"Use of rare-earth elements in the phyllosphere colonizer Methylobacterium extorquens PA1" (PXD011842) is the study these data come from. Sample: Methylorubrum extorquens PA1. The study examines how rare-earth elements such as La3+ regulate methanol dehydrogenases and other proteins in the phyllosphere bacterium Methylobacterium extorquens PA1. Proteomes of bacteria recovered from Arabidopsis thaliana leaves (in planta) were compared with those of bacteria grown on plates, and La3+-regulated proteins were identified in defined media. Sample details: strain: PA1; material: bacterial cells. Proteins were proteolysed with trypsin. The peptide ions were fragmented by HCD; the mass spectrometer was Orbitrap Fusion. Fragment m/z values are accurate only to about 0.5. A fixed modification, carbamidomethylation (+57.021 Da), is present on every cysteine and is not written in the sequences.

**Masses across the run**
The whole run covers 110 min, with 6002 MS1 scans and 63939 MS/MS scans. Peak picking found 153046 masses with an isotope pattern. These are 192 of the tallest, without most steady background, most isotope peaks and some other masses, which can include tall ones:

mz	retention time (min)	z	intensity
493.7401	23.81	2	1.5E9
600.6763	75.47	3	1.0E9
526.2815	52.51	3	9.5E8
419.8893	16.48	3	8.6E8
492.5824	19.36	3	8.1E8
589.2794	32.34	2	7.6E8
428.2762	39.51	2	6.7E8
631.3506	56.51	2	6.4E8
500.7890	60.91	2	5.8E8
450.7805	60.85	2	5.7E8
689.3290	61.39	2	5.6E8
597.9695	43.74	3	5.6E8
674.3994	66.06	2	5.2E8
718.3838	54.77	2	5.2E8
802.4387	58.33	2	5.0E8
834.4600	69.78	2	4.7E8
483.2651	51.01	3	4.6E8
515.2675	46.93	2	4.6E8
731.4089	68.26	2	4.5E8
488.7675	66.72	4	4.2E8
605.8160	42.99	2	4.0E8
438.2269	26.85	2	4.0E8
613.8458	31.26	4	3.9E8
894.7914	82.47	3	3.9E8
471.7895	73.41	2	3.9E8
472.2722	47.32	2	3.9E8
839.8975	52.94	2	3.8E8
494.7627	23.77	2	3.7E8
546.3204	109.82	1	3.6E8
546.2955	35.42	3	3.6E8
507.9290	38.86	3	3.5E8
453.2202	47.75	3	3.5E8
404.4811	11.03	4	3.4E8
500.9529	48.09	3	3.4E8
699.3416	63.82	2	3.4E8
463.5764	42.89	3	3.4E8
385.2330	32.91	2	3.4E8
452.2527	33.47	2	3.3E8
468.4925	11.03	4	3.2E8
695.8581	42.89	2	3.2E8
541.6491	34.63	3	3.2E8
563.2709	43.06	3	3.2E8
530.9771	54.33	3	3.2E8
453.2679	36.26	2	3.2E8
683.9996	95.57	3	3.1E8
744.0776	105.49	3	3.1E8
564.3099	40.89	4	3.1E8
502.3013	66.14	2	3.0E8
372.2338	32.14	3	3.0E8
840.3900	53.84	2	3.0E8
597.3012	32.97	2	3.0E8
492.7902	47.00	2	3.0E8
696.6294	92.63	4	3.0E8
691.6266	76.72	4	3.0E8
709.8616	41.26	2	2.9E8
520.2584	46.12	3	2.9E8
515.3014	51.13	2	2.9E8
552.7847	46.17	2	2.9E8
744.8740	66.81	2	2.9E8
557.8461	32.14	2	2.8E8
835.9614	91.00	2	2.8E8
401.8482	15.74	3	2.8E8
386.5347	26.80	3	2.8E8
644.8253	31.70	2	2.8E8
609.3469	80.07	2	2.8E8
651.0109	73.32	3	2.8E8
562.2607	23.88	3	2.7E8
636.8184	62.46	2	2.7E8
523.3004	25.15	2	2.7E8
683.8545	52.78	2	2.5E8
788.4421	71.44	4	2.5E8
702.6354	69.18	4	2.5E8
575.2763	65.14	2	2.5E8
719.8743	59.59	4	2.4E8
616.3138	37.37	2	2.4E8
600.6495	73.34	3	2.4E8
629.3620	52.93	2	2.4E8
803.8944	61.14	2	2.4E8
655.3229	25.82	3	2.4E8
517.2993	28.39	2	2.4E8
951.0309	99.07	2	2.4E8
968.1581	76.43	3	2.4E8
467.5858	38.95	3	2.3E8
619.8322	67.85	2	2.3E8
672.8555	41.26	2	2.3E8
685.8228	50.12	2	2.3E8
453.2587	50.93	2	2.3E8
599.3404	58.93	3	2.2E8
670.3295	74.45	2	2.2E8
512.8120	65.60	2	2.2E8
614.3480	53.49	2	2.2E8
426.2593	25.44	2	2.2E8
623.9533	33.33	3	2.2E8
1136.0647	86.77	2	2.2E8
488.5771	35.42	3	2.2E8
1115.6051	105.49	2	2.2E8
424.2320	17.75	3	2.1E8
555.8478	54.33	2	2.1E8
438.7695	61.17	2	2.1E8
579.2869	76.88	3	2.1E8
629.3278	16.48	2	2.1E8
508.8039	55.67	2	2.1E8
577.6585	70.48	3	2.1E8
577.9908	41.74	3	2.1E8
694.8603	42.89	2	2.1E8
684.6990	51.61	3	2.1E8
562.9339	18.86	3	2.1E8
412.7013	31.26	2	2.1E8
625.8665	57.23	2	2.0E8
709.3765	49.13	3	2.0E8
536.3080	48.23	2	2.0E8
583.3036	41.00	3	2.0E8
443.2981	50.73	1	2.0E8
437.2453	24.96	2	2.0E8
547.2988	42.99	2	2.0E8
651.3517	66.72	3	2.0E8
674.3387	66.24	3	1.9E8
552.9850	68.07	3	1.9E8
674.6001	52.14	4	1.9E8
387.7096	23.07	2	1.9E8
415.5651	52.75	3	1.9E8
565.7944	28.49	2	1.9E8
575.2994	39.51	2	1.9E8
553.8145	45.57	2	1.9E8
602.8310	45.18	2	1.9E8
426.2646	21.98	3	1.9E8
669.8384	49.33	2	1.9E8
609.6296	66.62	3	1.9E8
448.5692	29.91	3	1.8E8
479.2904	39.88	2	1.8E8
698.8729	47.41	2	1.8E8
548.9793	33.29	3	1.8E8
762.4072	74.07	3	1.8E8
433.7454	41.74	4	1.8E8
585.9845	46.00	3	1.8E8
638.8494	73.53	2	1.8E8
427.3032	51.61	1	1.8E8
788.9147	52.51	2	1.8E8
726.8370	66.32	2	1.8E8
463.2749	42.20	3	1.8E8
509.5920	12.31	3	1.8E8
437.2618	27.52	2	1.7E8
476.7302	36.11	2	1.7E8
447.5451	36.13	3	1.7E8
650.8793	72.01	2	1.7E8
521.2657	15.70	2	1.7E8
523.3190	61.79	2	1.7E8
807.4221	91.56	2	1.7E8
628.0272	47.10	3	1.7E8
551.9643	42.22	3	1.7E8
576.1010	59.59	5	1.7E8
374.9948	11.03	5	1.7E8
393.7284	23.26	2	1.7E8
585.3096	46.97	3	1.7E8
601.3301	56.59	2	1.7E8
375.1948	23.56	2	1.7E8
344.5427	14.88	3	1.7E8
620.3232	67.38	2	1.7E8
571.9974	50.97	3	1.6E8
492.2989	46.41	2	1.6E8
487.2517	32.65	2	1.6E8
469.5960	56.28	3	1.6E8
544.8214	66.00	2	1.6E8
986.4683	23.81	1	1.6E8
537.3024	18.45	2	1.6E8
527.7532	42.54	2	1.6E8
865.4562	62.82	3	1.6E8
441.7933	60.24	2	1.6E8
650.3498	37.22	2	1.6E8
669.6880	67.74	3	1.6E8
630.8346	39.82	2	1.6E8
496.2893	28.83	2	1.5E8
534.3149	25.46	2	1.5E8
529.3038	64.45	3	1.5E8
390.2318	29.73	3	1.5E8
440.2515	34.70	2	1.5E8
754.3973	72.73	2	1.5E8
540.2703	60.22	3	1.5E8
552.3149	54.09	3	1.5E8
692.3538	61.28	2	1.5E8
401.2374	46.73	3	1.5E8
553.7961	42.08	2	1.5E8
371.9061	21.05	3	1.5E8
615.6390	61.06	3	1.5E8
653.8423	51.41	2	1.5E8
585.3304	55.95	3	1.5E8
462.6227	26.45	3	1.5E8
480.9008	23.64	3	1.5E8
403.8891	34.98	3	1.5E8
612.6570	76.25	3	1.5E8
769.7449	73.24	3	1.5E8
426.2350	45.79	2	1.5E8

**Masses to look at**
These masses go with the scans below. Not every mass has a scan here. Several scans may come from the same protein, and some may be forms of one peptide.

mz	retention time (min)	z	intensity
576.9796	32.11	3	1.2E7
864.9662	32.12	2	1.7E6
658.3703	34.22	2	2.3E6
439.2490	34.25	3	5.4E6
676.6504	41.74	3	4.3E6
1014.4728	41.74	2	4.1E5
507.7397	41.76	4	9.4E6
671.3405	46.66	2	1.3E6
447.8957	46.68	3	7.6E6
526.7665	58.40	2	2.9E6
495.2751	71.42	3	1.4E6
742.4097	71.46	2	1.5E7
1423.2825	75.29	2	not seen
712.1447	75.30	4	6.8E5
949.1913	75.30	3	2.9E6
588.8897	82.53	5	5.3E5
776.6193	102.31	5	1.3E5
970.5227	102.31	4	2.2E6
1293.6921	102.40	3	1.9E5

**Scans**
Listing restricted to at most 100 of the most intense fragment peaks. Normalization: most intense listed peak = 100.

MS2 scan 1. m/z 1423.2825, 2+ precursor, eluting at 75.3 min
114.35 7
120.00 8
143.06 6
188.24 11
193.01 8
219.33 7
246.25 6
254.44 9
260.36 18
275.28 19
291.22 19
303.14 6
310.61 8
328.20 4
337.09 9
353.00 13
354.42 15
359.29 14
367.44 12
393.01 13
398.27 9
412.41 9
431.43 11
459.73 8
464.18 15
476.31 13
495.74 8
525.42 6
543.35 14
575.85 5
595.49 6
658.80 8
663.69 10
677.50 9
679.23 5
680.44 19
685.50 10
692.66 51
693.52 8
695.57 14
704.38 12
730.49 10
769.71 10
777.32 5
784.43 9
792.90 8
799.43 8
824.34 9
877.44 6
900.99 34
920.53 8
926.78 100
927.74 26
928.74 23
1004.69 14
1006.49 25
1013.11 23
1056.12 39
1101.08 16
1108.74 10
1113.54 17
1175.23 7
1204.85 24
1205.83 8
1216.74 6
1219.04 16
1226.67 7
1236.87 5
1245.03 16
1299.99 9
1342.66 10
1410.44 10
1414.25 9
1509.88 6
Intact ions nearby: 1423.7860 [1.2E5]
Peptide call: VLQAVTTAGYTEPTPIQAQAIPHVLAR
Reliability: 0.90
Competing matches: none found
From: DEAD-box ATP-dependent RNA helicase RhpA (KEC54_22425, A0AAX3WCS8, Methylorubrum extorquens)
Peak assignments: 246.25 y2, 359.29 y3, 692.66 y6, 412.41 b4, 784.43 b8, 695.57 b7-H2O, 1216.74 b12-H2O, 685.50 a7, 1004.69 y9 or b10, 1414.25 parent-H2O^2, 693.52 y6 13C

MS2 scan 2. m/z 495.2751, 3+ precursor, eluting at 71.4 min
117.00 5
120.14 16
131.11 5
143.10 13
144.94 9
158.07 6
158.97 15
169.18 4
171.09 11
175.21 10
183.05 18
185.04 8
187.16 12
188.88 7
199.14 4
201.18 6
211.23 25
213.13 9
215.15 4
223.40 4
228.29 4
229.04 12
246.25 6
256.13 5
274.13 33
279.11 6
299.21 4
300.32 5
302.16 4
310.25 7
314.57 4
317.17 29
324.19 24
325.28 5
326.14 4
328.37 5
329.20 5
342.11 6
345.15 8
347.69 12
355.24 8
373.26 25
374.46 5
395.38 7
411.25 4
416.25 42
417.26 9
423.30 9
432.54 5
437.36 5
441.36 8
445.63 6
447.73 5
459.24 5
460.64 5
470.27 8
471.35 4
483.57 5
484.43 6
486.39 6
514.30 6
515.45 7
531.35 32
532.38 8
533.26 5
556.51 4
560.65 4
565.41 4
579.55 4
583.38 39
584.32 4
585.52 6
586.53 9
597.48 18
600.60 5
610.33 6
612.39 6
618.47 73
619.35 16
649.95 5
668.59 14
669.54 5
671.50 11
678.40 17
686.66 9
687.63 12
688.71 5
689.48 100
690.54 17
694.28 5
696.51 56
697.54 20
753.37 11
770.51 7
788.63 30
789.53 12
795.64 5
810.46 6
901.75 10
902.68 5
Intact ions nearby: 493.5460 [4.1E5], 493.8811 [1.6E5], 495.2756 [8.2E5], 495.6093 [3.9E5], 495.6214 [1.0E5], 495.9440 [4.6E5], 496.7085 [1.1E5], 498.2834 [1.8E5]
Peptide call: SGEVPLLVASDVAAR
Reliability: 0.99
Competing matches: none found
From: DEAD-box ATP-dependent RNA helicase RhpA (KEC54_22425, A0AAX3WCS8, Methylorubrum extorquens)
Peak assignments: 175.21 y1, 317.17 y3, 416.25 y4, 531.35 y5, 618.47 y6, 689.48 y7, 788.63 y8, 556.51 y11^2, 274.13 b3, 373.26 b4, 470.27 b5, 583.38 b6, 696.51 b7, 299.21 y3-H2O, 514.30 y5-NH3, 256.13 b3-H2O, 355.24 b4-H2O, 565.41 b6-H2O, 374.46 b4 13C, 417.26 y4 13C, 532.38 y5 13C, 584.32 b6 13C, 619.35 y6 13C, 690.54 y7 13C, 697.54 b7 13C, 789.53 y8 13C

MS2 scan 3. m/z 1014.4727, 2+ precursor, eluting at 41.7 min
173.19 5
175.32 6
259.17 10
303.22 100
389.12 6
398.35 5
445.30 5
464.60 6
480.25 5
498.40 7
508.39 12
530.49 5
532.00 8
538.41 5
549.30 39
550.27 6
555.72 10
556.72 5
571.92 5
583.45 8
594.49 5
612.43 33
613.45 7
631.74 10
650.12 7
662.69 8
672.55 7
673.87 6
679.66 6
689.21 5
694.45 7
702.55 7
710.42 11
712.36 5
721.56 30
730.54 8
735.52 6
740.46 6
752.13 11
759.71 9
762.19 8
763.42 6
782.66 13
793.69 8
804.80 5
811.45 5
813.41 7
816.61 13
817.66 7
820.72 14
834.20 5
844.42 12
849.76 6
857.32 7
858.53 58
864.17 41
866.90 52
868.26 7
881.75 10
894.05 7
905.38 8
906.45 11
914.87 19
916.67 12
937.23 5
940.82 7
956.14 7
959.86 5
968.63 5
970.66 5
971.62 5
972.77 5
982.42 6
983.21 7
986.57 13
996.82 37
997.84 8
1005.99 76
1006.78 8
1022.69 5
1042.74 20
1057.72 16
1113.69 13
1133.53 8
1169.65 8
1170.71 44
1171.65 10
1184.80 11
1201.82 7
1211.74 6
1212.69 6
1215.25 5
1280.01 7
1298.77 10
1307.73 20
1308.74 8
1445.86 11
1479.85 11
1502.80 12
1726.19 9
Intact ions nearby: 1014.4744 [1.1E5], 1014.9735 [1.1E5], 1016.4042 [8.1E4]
Peptide call: SLTSHGFNAAALHGDMDQR
Reliability: 0.99
Competing matches: none found
From: DEAD-box ATP-dependent RNA helicase RhpA (KEC54_22425, A0AAX3WCS8, Methylorubrum extorquens)
Peak assignments: 175.32 y1, 303.22 y2, 549.30 y4, 721.56 y6, 858.53 y7, 1042.74 y9, 1113.69 y10, 1184.80 y11, 1298.77 y12, 650.12 y12^2, 1445.86 y13, 1502.80 y14, 752.13 y14^2, 820.72 y15^2, 864.17 y16^2, 914.87 y17^2, 389.12 b4, 583.45 b6, 730.54 b7, 844.42 b8, 986.57 b10, 1057.72 b11, 1170.71 b12, 1307.73 b13, 1479.85 b15, 508.39 b5-H2O, 712.36 b7-H2O, 968.63 b10-H2O, 173.19 a2, 498.40 a5, 702.55 a7, 816.61 a8, 550.27 y4 13C, 1171.65 b12 13C, 1308.74 b13 13C

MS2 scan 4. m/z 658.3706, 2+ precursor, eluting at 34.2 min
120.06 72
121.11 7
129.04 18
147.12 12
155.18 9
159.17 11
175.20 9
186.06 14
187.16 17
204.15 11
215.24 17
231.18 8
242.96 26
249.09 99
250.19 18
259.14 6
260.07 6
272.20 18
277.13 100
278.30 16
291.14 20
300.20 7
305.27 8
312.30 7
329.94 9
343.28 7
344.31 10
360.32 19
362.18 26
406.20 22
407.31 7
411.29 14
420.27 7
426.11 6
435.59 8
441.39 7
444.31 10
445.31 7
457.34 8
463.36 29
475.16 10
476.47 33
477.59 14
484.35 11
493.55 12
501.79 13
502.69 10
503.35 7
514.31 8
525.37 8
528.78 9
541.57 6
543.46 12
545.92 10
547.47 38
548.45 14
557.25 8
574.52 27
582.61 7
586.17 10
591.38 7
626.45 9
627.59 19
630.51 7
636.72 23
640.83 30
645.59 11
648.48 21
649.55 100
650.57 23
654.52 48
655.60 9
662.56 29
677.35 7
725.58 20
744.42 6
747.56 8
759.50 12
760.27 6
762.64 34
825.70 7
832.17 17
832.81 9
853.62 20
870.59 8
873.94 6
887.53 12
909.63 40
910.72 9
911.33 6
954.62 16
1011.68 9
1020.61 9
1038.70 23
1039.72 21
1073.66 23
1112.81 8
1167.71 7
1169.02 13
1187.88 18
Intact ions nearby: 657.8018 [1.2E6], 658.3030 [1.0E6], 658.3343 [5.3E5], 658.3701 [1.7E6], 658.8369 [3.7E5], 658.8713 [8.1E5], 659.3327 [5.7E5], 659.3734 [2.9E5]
Peptide call: RDVLGIAQTGTGK
Reliability: 0.99
Competing matches: none found
From: DEAD-box ATP-dependent RNA helicase RhpA (KEC54_22425, A0AAX3WCS8, Methylorubrum extorquens)
Peak assignments: 147.12 y1, 204.15 y2, 305.27 y3, 362.18 y4, 463.36 y5, 591.38 y6, 662.56 y7, 272.20 b2, 484.35 b4, 654.52 b6, 725.58 b7, 853.62 b8, 954.62 b9, 1011.68 b10, 1112.81 b11, 344.31 y4-H2O, 343.28 a3, 825.70 a8, 649.55 parent-H2O^2, 655.60 b6 13C

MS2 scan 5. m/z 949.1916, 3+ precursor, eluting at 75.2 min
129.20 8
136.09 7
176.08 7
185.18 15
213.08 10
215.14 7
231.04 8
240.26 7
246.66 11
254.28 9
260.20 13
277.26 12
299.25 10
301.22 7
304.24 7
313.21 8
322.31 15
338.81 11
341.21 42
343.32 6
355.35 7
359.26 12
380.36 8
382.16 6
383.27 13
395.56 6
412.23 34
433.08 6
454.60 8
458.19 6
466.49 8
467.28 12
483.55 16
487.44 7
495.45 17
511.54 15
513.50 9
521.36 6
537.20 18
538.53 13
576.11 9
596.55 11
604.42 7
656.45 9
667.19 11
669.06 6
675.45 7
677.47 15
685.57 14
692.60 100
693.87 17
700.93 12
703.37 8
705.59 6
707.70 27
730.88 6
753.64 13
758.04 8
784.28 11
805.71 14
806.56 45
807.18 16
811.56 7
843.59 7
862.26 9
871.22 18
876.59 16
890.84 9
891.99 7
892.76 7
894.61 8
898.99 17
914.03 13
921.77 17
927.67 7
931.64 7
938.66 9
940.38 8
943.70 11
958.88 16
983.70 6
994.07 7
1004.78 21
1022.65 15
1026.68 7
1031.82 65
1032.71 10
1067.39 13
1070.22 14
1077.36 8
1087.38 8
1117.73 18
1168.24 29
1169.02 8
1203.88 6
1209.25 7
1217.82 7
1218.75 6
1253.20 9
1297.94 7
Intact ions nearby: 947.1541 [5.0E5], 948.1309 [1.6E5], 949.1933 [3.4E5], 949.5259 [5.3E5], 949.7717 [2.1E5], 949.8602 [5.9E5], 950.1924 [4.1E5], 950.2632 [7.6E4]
Same neutral mass as scan 1, in a different charge state and at about the same time. The peaks in common include scan 1's b4, y3 and y6.
Peptide call: VLQAVTTAGYTEPTPIQAQAIPHVLAR
Reliability: 0.99
Competing matches: none found
From: DEAD-box ATP-dependent RNA helicase RhpA (KEC54_22425, A0AAX3WCS8, Methylorubrum extorquens)
Peak assignments: 359.26 y3, 692.60 y6, 805.71 y7, 876.59 y8, 1203.88 y11, 707.70 y13^2, 758.04 y14^2, 806.56 y15^2, 871.22 y16^2, 1031.82 y19^2, 1067.39 y20^2, 1168.24 y22^2, 1253.20 y24^2, 341.21 b3, 412.23 b4, 511.54 b5, 685.57 a7, 921.77 y17^2 or b18^2, 1004.78 y9 or b10, 136.09 immonium Y

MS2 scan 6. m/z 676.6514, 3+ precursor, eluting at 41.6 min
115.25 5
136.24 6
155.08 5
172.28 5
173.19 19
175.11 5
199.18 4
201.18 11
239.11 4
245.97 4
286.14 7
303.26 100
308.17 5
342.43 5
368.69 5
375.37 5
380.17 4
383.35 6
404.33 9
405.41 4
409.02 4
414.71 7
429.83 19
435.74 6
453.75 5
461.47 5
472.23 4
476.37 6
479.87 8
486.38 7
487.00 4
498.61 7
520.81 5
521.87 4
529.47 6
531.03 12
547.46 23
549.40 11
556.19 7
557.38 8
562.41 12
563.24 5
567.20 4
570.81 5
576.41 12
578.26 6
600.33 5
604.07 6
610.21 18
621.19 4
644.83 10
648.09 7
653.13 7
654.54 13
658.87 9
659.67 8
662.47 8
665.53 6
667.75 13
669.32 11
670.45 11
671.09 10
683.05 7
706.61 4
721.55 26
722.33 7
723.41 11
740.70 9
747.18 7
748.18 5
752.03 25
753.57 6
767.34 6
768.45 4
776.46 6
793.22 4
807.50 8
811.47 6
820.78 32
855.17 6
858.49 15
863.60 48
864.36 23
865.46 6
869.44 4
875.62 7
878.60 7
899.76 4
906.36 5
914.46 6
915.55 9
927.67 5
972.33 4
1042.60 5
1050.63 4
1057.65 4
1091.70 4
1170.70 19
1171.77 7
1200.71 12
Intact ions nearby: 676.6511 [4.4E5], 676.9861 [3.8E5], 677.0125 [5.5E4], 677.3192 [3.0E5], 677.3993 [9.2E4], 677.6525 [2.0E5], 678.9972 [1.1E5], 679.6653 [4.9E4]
Same neutral mass as scan 3, at another charge and at about the same time. The peaks in common include scan 3's b12, y2, y4, y6, y7, y9, y14^2 and y15^2.
Peptide call: SLTSHGFNAAALHGDMDQR
Reliability: 0.99
Competing matches: none found
From: DEAD-box ATP-dependent RNA helicase RhpA (KEC54_22425, A0AAX3WCS8, Methylorubrum extorquens)
Peak assignments: 303.26 y2, 549.40 y4, 721.55 y6, 858.49 y7, 429.83 y7^2, 1042.60 y9, 557.38 y10^2, 723.41 y13^2, 752.03 y14^2, 820.78 y15^2, 547.46 y15^3, 610.21 y17^3, 201.18 b2, 915.55 b9, 1057.65 b11, 529.47 b11^2, 1170.70 b12, 654.54 b13^2, 683.05 b14^2, 740.70 b15^2, 863.60 b17^2, 927.67 b18^2, 173.19 a2, 576.41 y16^3 or b17^3, 671.09 parent-H2O^3, 1171.77 b12 13C

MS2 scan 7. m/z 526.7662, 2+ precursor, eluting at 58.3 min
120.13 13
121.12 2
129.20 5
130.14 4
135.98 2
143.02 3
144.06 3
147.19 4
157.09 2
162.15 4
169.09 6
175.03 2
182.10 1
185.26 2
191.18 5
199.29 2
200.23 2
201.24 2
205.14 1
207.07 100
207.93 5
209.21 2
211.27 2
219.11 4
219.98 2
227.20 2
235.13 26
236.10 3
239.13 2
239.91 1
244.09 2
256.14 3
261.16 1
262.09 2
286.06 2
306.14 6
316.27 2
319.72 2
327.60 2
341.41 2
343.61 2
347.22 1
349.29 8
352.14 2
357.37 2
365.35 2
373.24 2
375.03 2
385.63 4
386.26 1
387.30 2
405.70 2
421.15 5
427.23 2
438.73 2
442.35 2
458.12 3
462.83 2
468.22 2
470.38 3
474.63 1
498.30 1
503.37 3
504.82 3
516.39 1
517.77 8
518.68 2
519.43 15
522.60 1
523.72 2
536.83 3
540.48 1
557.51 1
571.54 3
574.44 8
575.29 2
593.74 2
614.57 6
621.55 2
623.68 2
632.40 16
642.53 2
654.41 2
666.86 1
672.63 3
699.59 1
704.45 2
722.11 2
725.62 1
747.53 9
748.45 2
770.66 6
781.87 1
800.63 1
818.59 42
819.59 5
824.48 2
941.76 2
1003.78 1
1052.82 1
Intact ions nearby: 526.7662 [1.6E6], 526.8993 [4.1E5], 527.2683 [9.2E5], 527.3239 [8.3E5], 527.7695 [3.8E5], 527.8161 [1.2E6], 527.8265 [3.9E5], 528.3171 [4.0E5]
Peptide call: SFADLGLSDK
Reliability: 0.99
Competing matches: none found
From: DEAD-box ATP-dependent RNA helicase RhpA (KEC54_22425, A0AAX3WCS8, Methylorubrum extorquens)
Peak assignments: 147.19 y1, 262.09 y2, 349.29 y3, 519.43 y5, 632.40 y6, 747.53 y7, 818.59 y8, 235.13 b2, 306.14 b3, 421.15 b4, 129.20 y1-H2O, 207.07 a2, 517.77 parent-H2O^2, 120.13 immonium F, 748.45 y7 13C, 819.59 y8 13C

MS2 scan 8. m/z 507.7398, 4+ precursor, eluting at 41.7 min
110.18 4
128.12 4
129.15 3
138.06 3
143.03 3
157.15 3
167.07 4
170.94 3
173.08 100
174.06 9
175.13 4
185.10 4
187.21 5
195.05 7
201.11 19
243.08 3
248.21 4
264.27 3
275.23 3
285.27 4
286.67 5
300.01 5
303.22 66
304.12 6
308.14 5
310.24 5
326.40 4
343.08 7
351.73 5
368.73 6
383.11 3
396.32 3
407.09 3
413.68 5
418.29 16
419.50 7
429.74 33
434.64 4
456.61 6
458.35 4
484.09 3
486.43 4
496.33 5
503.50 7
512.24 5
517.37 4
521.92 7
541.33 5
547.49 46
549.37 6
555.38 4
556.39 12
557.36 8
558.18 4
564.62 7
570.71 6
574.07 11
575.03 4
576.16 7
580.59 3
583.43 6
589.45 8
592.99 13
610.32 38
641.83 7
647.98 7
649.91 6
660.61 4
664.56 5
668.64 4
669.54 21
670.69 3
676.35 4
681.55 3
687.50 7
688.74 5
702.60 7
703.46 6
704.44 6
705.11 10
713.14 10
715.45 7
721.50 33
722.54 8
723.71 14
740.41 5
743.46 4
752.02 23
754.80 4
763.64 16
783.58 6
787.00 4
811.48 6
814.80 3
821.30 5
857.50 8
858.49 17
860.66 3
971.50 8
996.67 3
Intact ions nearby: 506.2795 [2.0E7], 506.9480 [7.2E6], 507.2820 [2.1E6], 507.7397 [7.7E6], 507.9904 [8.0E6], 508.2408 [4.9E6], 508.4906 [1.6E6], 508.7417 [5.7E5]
Same neutral mass as scan 3, at another charge and at about the same time. The peaks in common include scan 3's b6, y2, y4, y6, y7 and y14^2.
Peptide call: SLTSHGFNAAALHGDMDQR
Reliability: 0.99
Competing matches: none found
From: DEAD-box ATP-dependent RNA helicase RhpA (KEC54_22425, A0AAX3WCS8, Methylorubrum extorquens)
Peak assignments: 303.22 y2, 418.29 y3, 549.37 y4, 721.50 y6, 858.49 y7, 429.74 y7^2, 971.50 y8, 592.99 y11^2, 723.71 y13^2, 752.02 y14^2, 547.49 y15^3, 610.32 y17^3, 201.11 b2, 583.43 b6, 173.08 a2, 110.18 immonium H, 722.54 y6 13C

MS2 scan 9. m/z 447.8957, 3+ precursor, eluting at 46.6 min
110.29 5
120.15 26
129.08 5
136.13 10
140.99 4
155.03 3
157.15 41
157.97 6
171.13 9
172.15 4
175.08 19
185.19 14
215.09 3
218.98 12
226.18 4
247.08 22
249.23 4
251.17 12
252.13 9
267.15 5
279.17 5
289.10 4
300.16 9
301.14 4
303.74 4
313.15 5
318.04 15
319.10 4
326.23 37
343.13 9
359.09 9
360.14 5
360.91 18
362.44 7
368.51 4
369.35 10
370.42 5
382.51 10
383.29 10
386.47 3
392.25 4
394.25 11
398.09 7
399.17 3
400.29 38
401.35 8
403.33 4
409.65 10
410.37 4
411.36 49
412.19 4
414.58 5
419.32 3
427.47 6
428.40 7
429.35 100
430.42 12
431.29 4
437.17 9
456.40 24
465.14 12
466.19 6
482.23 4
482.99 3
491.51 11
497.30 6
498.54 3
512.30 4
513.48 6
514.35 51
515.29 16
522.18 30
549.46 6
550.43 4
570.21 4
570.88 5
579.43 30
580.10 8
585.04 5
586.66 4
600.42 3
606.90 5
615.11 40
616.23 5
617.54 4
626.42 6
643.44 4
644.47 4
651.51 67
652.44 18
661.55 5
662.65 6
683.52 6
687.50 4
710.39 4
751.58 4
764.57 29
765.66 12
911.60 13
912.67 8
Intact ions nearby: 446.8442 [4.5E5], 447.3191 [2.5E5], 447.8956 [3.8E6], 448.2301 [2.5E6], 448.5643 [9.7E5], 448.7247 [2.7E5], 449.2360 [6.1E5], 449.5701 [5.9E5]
Peptide call: LADMFLHNPQR
Reliability: 0.99
Competing matches: none found
From: DEAD-box ATP-dependent RNA helicase RhpA (KEC54_22425, A0AAX3WCS8, Methylorubrum extorquens)
Peak assignments: 175.08 y1, 400.29 y3, 514.35 y4, 651.51 y5, 326.23 y5^2, 764.57 y6, 911.60 y7, 456.40 y7^2, 522.18 y8^2, 579.43 y9^2, 615.11 y10^2, 185.19 b2, 300.16 b3, 497.30 y4-NH3, 157.15 y1-H2O or a2, 120.15 immonium F, 401.35 y3 13C, 515.29 y4 13C, 652.44 y5 13C, 765.66 y6 13C, 912.67 y7 13C

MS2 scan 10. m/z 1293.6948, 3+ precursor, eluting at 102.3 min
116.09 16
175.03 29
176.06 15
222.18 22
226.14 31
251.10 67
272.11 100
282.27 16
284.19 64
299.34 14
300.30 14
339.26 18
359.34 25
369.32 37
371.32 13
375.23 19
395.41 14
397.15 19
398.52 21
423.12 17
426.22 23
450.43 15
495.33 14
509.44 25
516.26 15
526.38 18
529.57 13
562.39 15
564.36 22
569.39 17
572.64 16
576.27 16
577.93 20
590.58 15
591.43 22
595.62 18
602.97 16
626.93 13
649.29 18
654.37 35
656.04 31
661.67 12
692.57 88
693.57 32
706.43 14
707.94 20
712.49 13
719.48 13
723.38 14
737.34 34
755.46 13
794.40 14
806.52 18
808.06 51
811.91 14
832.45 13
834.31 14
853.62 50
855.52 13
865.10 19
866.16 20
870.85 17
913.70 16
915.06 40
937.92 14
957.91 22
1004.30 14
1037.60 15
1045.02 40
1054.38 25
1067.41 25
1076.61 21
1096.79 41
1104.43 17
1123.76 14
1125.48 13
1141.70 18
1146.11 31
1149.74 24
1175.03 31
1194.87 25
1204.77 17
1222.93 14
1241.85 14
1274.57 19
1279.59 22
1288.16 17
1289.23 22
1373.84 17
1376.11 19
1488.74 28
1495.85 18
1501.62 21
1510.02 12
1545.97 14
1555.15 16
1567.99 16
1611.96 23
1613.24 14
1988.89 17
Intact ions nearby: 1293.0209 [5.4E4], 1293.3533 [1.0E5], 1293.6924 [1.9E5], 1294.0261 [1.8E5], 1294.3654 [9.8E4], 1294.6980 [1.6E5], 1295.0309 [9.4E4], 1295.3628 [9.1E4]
Compared with scan 5, the neutral mass is about 1033.51 Da heavier. Recurring here: that scan's y3, y6 and y20^2.
Peptide call: SFADLGLSDKVLQAVTTAGYTEPTPIQAQAIPHVLAR
Reliability: 0.90
Competing matches: none found
From: DEAD-box ATP-dependent RNA helicase RhpA (KEC54_22425, A0AAX3WCS8, Methylorubrum extorquens)
Peak assignments: 175.03 y1, 359.34 y3, 595.62 y5, 692.57 y6, 1611.96 y15, 1067.41 y20^2, 1373.84 y26^2, 591.43 b6, 723.38 b14^2, 516.26 b5-H2O, 1288.16 parent-H2O^3, 693.57 y6 13C

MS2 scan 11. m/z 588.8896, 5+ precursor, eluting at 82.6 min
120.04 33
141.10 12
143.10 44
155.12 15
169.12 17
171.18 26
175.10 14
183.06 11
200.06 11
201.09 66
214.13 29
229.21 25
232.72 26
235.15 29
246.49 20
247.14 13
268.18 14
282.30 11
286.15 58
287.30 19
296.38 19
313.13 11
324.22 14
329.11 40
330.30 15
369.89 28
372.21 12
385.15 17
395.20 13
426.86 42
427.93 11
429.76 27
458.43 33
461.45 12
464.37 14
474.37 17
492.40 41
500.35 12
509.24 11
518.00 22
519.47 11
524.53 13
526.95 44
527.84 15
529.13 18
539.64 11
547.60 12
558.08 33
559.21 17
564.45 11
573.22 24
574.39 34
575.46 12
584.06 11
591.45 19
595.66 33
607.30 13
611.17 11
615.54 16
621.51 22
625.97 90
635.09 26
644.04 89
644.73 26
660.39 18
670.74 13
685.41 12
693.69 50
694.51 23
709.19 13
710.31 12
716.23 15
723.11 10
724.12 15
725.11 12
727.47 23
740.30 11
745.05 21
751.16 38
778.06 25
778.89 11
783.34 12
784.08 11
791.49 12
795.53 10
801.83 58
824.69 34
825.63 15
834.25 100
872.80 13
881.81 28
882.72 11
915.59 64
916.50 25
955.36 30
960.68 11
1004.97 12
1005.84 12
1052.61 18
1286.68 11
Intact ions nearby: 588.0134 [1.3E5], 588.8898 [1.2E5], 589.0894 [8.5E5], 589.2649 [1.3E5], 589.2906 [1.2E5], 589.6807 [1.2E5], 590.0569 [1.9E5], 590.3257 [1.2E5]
Peptide call: [+43.0058]-GLDIPAVSHVFNFDVPHHPEDYVHR
Reliability: 0.25
Competing matches: none found
From: DEAD-box ATP-dependent RNA helicase RhpA (KEC54_22425, A0AAX3WCS8, Methylorubrum extorquens), if the peptide is right
Peak assignments: 175.10 y1, 574.39 y4, 915.59 y7, 1052.61 y8, 526.95 y8^2, 595.66 y9^2, 1286.68 y10, 644.04 y10^2, 693.69 y11^2, 751.16 y12^2, 824.69 y13^2, 881.81 y14^2, 955.36 y15^2, 801.83 y20^3, 214.13 b2, 329.11 b3, 120.04 immonium F, 575.46 y4 13C, 916.50 y7 13C

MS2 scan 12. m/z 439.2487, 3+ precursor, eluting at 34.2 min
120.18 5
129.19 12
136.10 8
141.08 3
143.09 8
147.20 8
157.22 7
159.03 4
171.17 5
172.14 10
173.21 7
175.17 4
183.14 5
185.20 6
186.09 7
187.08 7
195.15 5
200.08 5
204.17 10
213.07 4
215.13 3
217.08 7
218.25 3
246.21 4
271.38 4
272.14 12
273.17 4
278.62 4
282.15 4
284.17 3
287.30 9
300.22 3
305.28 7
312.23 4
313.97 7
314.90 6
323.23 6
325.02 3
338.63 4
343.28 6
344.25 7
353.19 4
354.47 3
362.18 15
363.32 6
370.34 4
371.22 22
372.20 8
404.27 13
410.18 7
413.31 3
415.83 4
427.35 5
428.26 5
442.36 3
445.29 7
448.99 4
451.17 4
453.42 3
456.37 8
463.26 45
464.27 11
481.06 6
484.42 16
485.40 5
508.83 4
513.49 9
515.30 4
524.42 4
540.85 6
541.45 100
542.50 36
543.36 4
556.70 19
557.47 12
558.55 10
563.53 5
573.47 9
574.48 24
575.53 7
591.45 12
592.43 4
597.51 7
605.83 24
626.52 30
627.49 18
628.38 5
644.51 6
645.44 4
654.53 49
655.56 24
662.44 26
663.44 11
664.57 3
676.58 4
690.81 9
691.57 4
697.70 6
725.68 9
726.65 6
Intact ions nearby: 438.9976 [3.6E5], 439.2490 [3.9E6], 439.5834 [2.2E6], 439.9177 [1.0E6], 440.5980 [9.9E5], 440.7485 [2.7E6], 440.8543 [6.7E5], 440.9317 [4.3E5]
The same neutral mass as scan 4, at another charge and at about the same time. Shared peaks include that scan's b7, y1, y2, y3, y4, y5, y6 and y7.
Peptide call: RDVLGIAQTGTGK
Reliability: 0.99
Competing matches: none found
From: DEAD-box ATP-dependent RNA helicase RhpA (KEC54_22425, A0AAX3WCS8, Methylorubrum extorquens)
Peak assignments: 147.20 y1, 204.17 y2, 305.28 y3, 362.18 y4, 463.26 y5, 591.45 y6, 662.44 y7, 272.14 b2, 371.22 b3, 484.42 b4, 541.45 b5, 654.53 b6, 725.68 b7, 129.19 a1 or y1-H2O, 287.30 y3-H2O or y6-H2O^2, 372.20 b3 13C, 464.27 y5 13C, 485.40 b4 13C, 542.50 b5 13C, 592.43 y6 13C, 655.56 b6 13C, 663.44 y7 13C

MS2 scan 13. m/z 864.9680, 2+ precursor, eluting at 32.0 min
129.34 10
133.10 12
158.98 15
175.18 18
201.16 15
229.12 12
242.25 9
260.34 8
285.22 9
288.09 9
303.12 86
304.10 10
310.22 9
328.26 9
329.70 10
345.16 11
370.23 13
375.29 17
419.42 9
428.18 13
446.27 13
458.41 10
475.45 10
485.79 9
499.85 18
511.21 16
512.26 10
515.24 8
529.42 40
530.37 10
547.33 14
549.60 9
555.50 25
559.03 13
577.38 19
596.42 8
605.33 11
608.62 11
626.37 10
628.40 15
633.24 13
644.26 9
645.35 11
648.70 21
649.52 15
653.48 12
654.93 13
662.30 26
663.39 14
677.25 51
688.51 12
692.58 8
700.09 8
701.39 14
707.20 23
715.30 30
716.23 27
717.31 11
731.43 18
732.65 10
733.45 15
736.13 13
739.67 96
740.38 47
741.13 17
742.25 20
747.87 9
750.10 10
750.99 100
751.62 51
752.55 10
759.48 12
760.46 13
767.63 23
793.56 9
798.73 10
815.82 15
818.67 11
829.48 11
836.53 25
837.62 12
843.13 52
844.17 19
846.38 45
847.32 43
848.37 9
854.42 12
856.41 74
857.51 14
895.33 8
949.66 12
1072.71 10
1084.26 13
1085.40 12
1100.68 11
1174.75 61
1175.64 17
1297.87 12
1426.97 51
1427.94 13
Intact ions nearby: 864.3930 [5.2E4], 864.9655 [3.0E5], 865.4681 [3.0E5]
Peptide call: VEVARPASTATTIEQR
Reliability: 0.98
Competing matches: none found
From: DEAD-box ATP-dependent RNA helicase RhpA (KEC54_22425, A0AAX3WCS8, Methylorubrum extorquens)
Peak assignments: 175.18 y1, 303.12 y2, 818.67 y7, 1174.75 y11, 750.99 y14^2, 815.82 y15^2, 229.12 b2, 328.26 b3, 555.50 b5, 1297.87 b13, 1426.97 b14, 285.22 y2-H2O, 310.22 b3-H2O, 793.56 b8-NH3, 201.16 a2, 856.41 parent-H2O^2, 1175.64 y11 13C, 1427.94 b14 13C

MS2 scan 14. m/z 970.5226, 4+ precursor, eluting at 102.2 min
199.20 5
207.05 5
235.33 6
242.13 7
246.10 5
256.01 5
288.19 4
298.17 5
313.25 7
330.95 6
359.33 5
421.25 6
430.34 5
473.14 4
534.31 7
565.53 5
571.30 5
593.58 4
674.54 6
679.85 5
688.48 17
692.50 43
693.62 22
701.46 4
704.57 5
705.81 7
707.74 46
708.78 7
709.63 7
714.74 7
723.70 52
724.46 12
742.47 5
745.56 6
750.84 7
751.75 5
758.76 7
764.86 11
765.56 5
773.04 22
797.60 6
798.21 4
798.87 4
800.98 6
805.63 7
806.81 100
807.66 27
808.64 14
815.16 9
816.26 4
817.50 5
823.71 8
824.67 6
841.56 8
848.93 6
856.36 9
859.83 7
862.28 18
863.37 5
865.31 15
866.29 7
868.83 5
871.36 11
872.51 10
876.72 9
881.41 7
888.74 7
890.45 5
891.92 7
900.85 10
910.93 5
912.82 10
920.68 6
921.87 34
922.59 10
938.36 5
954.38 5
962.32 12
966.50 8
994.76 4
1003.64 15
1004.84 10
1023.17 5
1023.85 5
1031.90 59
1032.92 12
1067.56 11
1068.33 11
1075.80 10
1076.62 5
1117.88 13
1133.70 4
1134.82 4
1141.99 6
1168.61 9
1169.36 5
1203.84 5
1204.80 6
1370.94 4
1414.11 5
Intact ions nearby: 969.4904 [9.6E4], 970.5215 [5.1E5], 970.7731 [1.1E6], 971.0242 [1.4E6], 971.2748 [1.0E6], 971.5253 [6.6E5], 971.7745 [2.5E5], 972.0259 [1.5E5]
Same neutral mass as scan 10, in a different charge state and at about the same time. The peaks in common include scan 10's b14^2, y3, y6 and y20^2.
Peptide call: SFADLGLSDKVLQAVTTAGYTEPTPIQAQAIPHVLAR
Reliability: 0.99
Competing matches: none found
From: DEAD-box ATP-dependent RNA helicase RhpA (KEC54_22425, A0AAX3WCS8, Methylorubrum extorquens)
Peak assignments: 359.33 y3, 692.50 y6, 805.63 y7, 876.72 y8, 1075.80 y10, 1203.84 y11, 707.74 y13^2, 806.81 y15^2, 871.36 y16^2, 921.87 y17^2, 1031.90 y19^2, 1067.56 y20^2, 1117.88 y21^2, 235.33 b2, 421.25 b4, 534.31 b5, 704.57 b7, 1133.70 b11, 723.70 b14^2, 773.04 b15^2, 823.71 b16^2, 938.36 b19^2, 1134.82 b22^2, 674.54 y6-H2O, 900.85 b18-H2O^2, 1168.61 y22^2 or b34-H2O^3, 693.62 y6 13C, 1076.62 y10 13C

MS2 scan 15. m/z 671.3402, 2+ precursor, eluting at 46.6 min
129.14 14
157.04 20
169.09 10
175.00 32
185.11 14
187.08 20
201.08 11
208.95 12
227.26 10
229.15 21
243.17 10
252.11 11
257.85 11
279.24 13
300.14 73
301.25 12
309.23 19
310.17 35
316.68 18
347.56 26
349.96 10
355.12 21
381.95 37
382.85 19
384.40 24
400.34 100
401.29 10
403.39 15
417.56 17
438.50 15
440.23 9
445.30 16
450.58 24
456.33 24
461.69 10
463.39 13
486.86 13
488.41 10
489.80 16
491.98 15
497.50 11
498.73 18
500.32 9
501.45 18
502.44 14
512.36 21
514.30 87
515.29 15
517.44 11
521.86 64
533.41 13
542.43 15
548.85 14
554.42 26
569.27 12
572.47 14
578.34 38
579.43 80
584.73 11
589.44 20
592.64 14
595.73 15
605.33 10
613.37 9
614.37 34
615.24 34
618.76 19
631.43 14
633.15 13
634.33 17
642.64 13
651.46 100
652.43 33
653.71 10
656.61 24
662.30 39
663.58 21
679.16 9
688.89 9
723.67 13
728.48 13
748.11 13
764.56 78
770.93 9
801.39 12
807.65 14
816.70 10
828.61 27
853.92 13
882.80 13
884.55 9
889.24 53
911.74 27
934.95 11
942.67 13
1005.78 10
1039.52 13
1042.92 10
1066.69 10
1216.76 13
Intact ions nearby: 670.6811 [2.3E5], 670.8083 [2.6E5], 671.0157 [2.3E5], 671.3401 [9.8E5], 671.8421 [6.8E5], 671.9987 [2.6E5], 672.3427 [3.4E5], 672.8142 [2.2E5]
Same neutral mass as scan 9, at another charge and at about the same time. The peaks in common include scan 9's y1, y3, y4, y5, y6, y7, y8^2 and y9^2.
Peptide call: LADMFLHNPQR
Reliability: 0.99
Competing matches: none found
From: DEAD-box ATP-dependent RNA helicase RhpA (KEC54_22425, A0AAX3WCS8, Methylorubrum extorquens)
Peak assignments: 175.00 y1, 400.34 y3, 514.30 y4, 651.46 y5, 764.56 y6, 911.74 y7, 521.86 y8^2, 579.43 y9^2, 185.11 b2, 300.14 b3, 578.34 b5, 828.61 b7, 942.67 b8, 1039.52 b9, 403.39 a4, 662.30 parent-H2O^2, 401.29 y3 13C, 515.29 y4 13C, 652.43 y5 13C

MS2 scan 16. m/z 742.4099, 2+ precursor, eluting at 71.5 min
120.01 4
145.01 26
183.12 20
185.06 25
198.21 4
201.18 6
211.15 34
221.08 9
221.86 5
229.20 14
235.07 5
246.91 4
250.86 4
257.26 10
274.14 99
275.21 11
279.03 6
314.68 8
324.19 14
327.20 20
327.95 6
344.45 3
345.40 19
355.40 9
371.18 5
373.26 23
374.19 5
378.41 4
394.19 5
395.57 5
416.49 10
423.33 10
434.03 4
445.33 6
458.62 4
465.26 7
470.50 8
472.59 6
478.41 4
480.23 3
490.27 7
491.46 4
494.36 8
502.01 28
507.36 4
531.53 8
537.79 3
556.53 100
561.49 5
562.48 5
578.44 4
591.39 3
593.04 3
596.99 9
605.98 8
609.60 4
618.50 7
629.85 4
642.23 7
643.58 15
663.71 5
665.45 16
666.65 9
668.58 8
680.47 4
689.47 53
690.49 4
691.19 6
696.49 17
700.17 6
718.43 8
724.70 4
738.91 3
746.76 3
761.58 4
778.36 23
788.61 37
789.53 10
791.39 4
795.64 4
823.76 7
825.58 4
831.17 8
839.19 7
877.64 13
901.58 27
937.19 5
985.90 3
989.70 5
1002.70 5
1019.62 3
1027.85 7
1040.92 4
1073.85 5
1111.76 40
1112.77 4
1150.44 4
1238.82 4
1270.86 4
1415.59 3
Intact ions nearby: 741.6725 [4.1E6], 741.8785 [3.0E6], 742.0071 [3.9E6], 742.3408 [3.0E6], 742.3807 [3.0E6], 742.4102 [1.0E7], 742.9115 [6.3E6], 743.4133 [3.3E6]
Same neutral mass as scan 2, in a different charge state and at about the same time. The peaks in common include that scan's b4, b5, b7, y4, y6, y7, y8 and y11^2.
Peptide call: SGEVPLLVASDVAAR
Reliability: 0.99
Competing matches: none found
From: DEAD-box ATP-dependent RNA helicase RhpA (KEC54_22425, A0AAX3WCS8, Methylorubrum extorquens)
Peak assignments: 416.49 y4, 618.50 y6, 689.47 y7, 788.61 y8, 901.58 y9, 1111.76 y11, 556.53 y11^2, 605.98 y12^2, 145.01 b2, 274.14 b3, 373.26 b4, 470.50 b5, 696.49 b7, 795.64 b8, 1238.82 b13, 229.20 y2-NH3, 596.99 y12-H2O^2, 345.40 y7^2 or a4, 374.19 b4 13C, 690.49 y7 13C, 789.53 y8 13C, 1112.77 y11 13C

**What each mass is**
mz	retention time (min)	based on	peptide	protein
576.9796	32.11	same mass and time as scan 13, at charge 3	VEVARPASTATTIEQR	DEAD-box ATP-dependent RNA helicase RhpA (A0AAX3WCS8)
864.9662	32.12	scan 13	VEVARPASTATTIEQR	DEAD-box ATP-dependent RNA helicase RhpA (A0AAX3WCS8)
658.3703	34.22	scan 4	RDVLGIAQTGTGK	DEAD-box ATP-dependent RNA helicase RhpA (A0AAX3WCS8)
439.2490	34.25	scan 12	RDVLGIAQTGTGK	DEAD-box ATP-dependent RNA helicase RhpA (A0AAX3WCS8)
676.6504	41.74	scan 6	SLTSHGFNAAALHGDMDQR	DEAD-box ATP-dependent RNA helicase RhpA (A0AAX3WCS8)
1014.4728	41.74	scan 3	SLTSHGFNAAALHGDMDQR	DEAD-box ATP-dependent RNA helicase RhpA (A0AAX3WCS8)
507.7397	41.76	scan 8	SLTSHGFNAAALHGDMDQR	DEAD-box ATP-dependent RNA helicase RhpA (A0AAX3WCS8)
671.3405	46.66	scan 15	LADMFLHNPQR	DEAD-box ATP-dependent RNA helicase RhpA (A0AAX3WCS8)
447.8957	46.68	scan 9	LADMFLHNPQR	DEAD-box ATP-dependent RNA helicase RhpA (A0AAX3WCS8)
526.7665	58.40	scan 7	SFADLGLSDK	DEAD-box ATP-dependent RNA helicase RhpA (A0AAX3WCS8)
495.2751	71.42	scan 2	SGEVPLLVASDVAAR	DEAD-box ATP-dependent RNA helicase RhpA (A0AAX3WCS8)
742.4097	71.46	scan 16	SGEVPLLVASDVAAR	DEAD-box ATP-dependent RNA helicase RhpA (A0AAX3WCS8)
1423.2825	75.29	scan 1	VLQAVTTAGYTEPTPIQAQAIPHVLAR	DEAD-box ATP-dependent RNA helicase RhpA (A0AAX3WCS8)
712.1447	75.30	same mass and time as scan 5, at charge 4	VLQAVTTAGYTEPTPIQAQAIPHVLAR	DEAD-box ATP-dependent RNA helicase RhpA (A0AAX3WCS8)
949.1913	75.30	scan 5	VLQAVTTAGYTEPTPIQAQAIPHVLAR	DEAD-box ATP-dependent RNA helicase RhpA (A0AAX3WCS8)
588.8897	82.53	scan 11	[+43.0058]-GLDIPAVSHVFNFDVPHHPEDYVHR (only a guess)	DEAD-box ATP-dependent RNA helicase RhpA (A0AAX3WCS8), if the peptide is right
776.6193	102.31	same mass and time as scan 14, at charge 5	SFADLGLSDKVLQAVTTAGYTEPTPIQAQAIPHVLAR	DEAD-box ATP-dependent RNA helicase RhpA (A0AAX3WCS8)
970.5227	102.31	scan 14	SFADLGLSDKVLQAVTTAGYTEPTPIQAQAIPHVLAR	DEAD-box ATP-dependent RNA helicase RhpA (A0AAX3WCS8)
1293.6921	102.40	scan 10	SFADLGLSDKVLQAVTTAGYTEPTPIQAQAIPHVLAR	DEAD-box ATP-dependent RNA helicase RhpA (A0AAX3WCS8)

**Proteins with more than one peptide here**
- Scans 1, 2, 3, 4, 5, 6, 7, 8, 9, 10, 12, 13, 14, 15 and 16: 8 peptides of DEAD-box ATP-dependent RNA helicase RhpA (KEC54_22425, A0AAX3WCS8, Methylorubrum extorquens). These scans cover residues 2-51, 194-220, 264-282 and 293-307 of its 519 residues. Scan 11 may belong here too.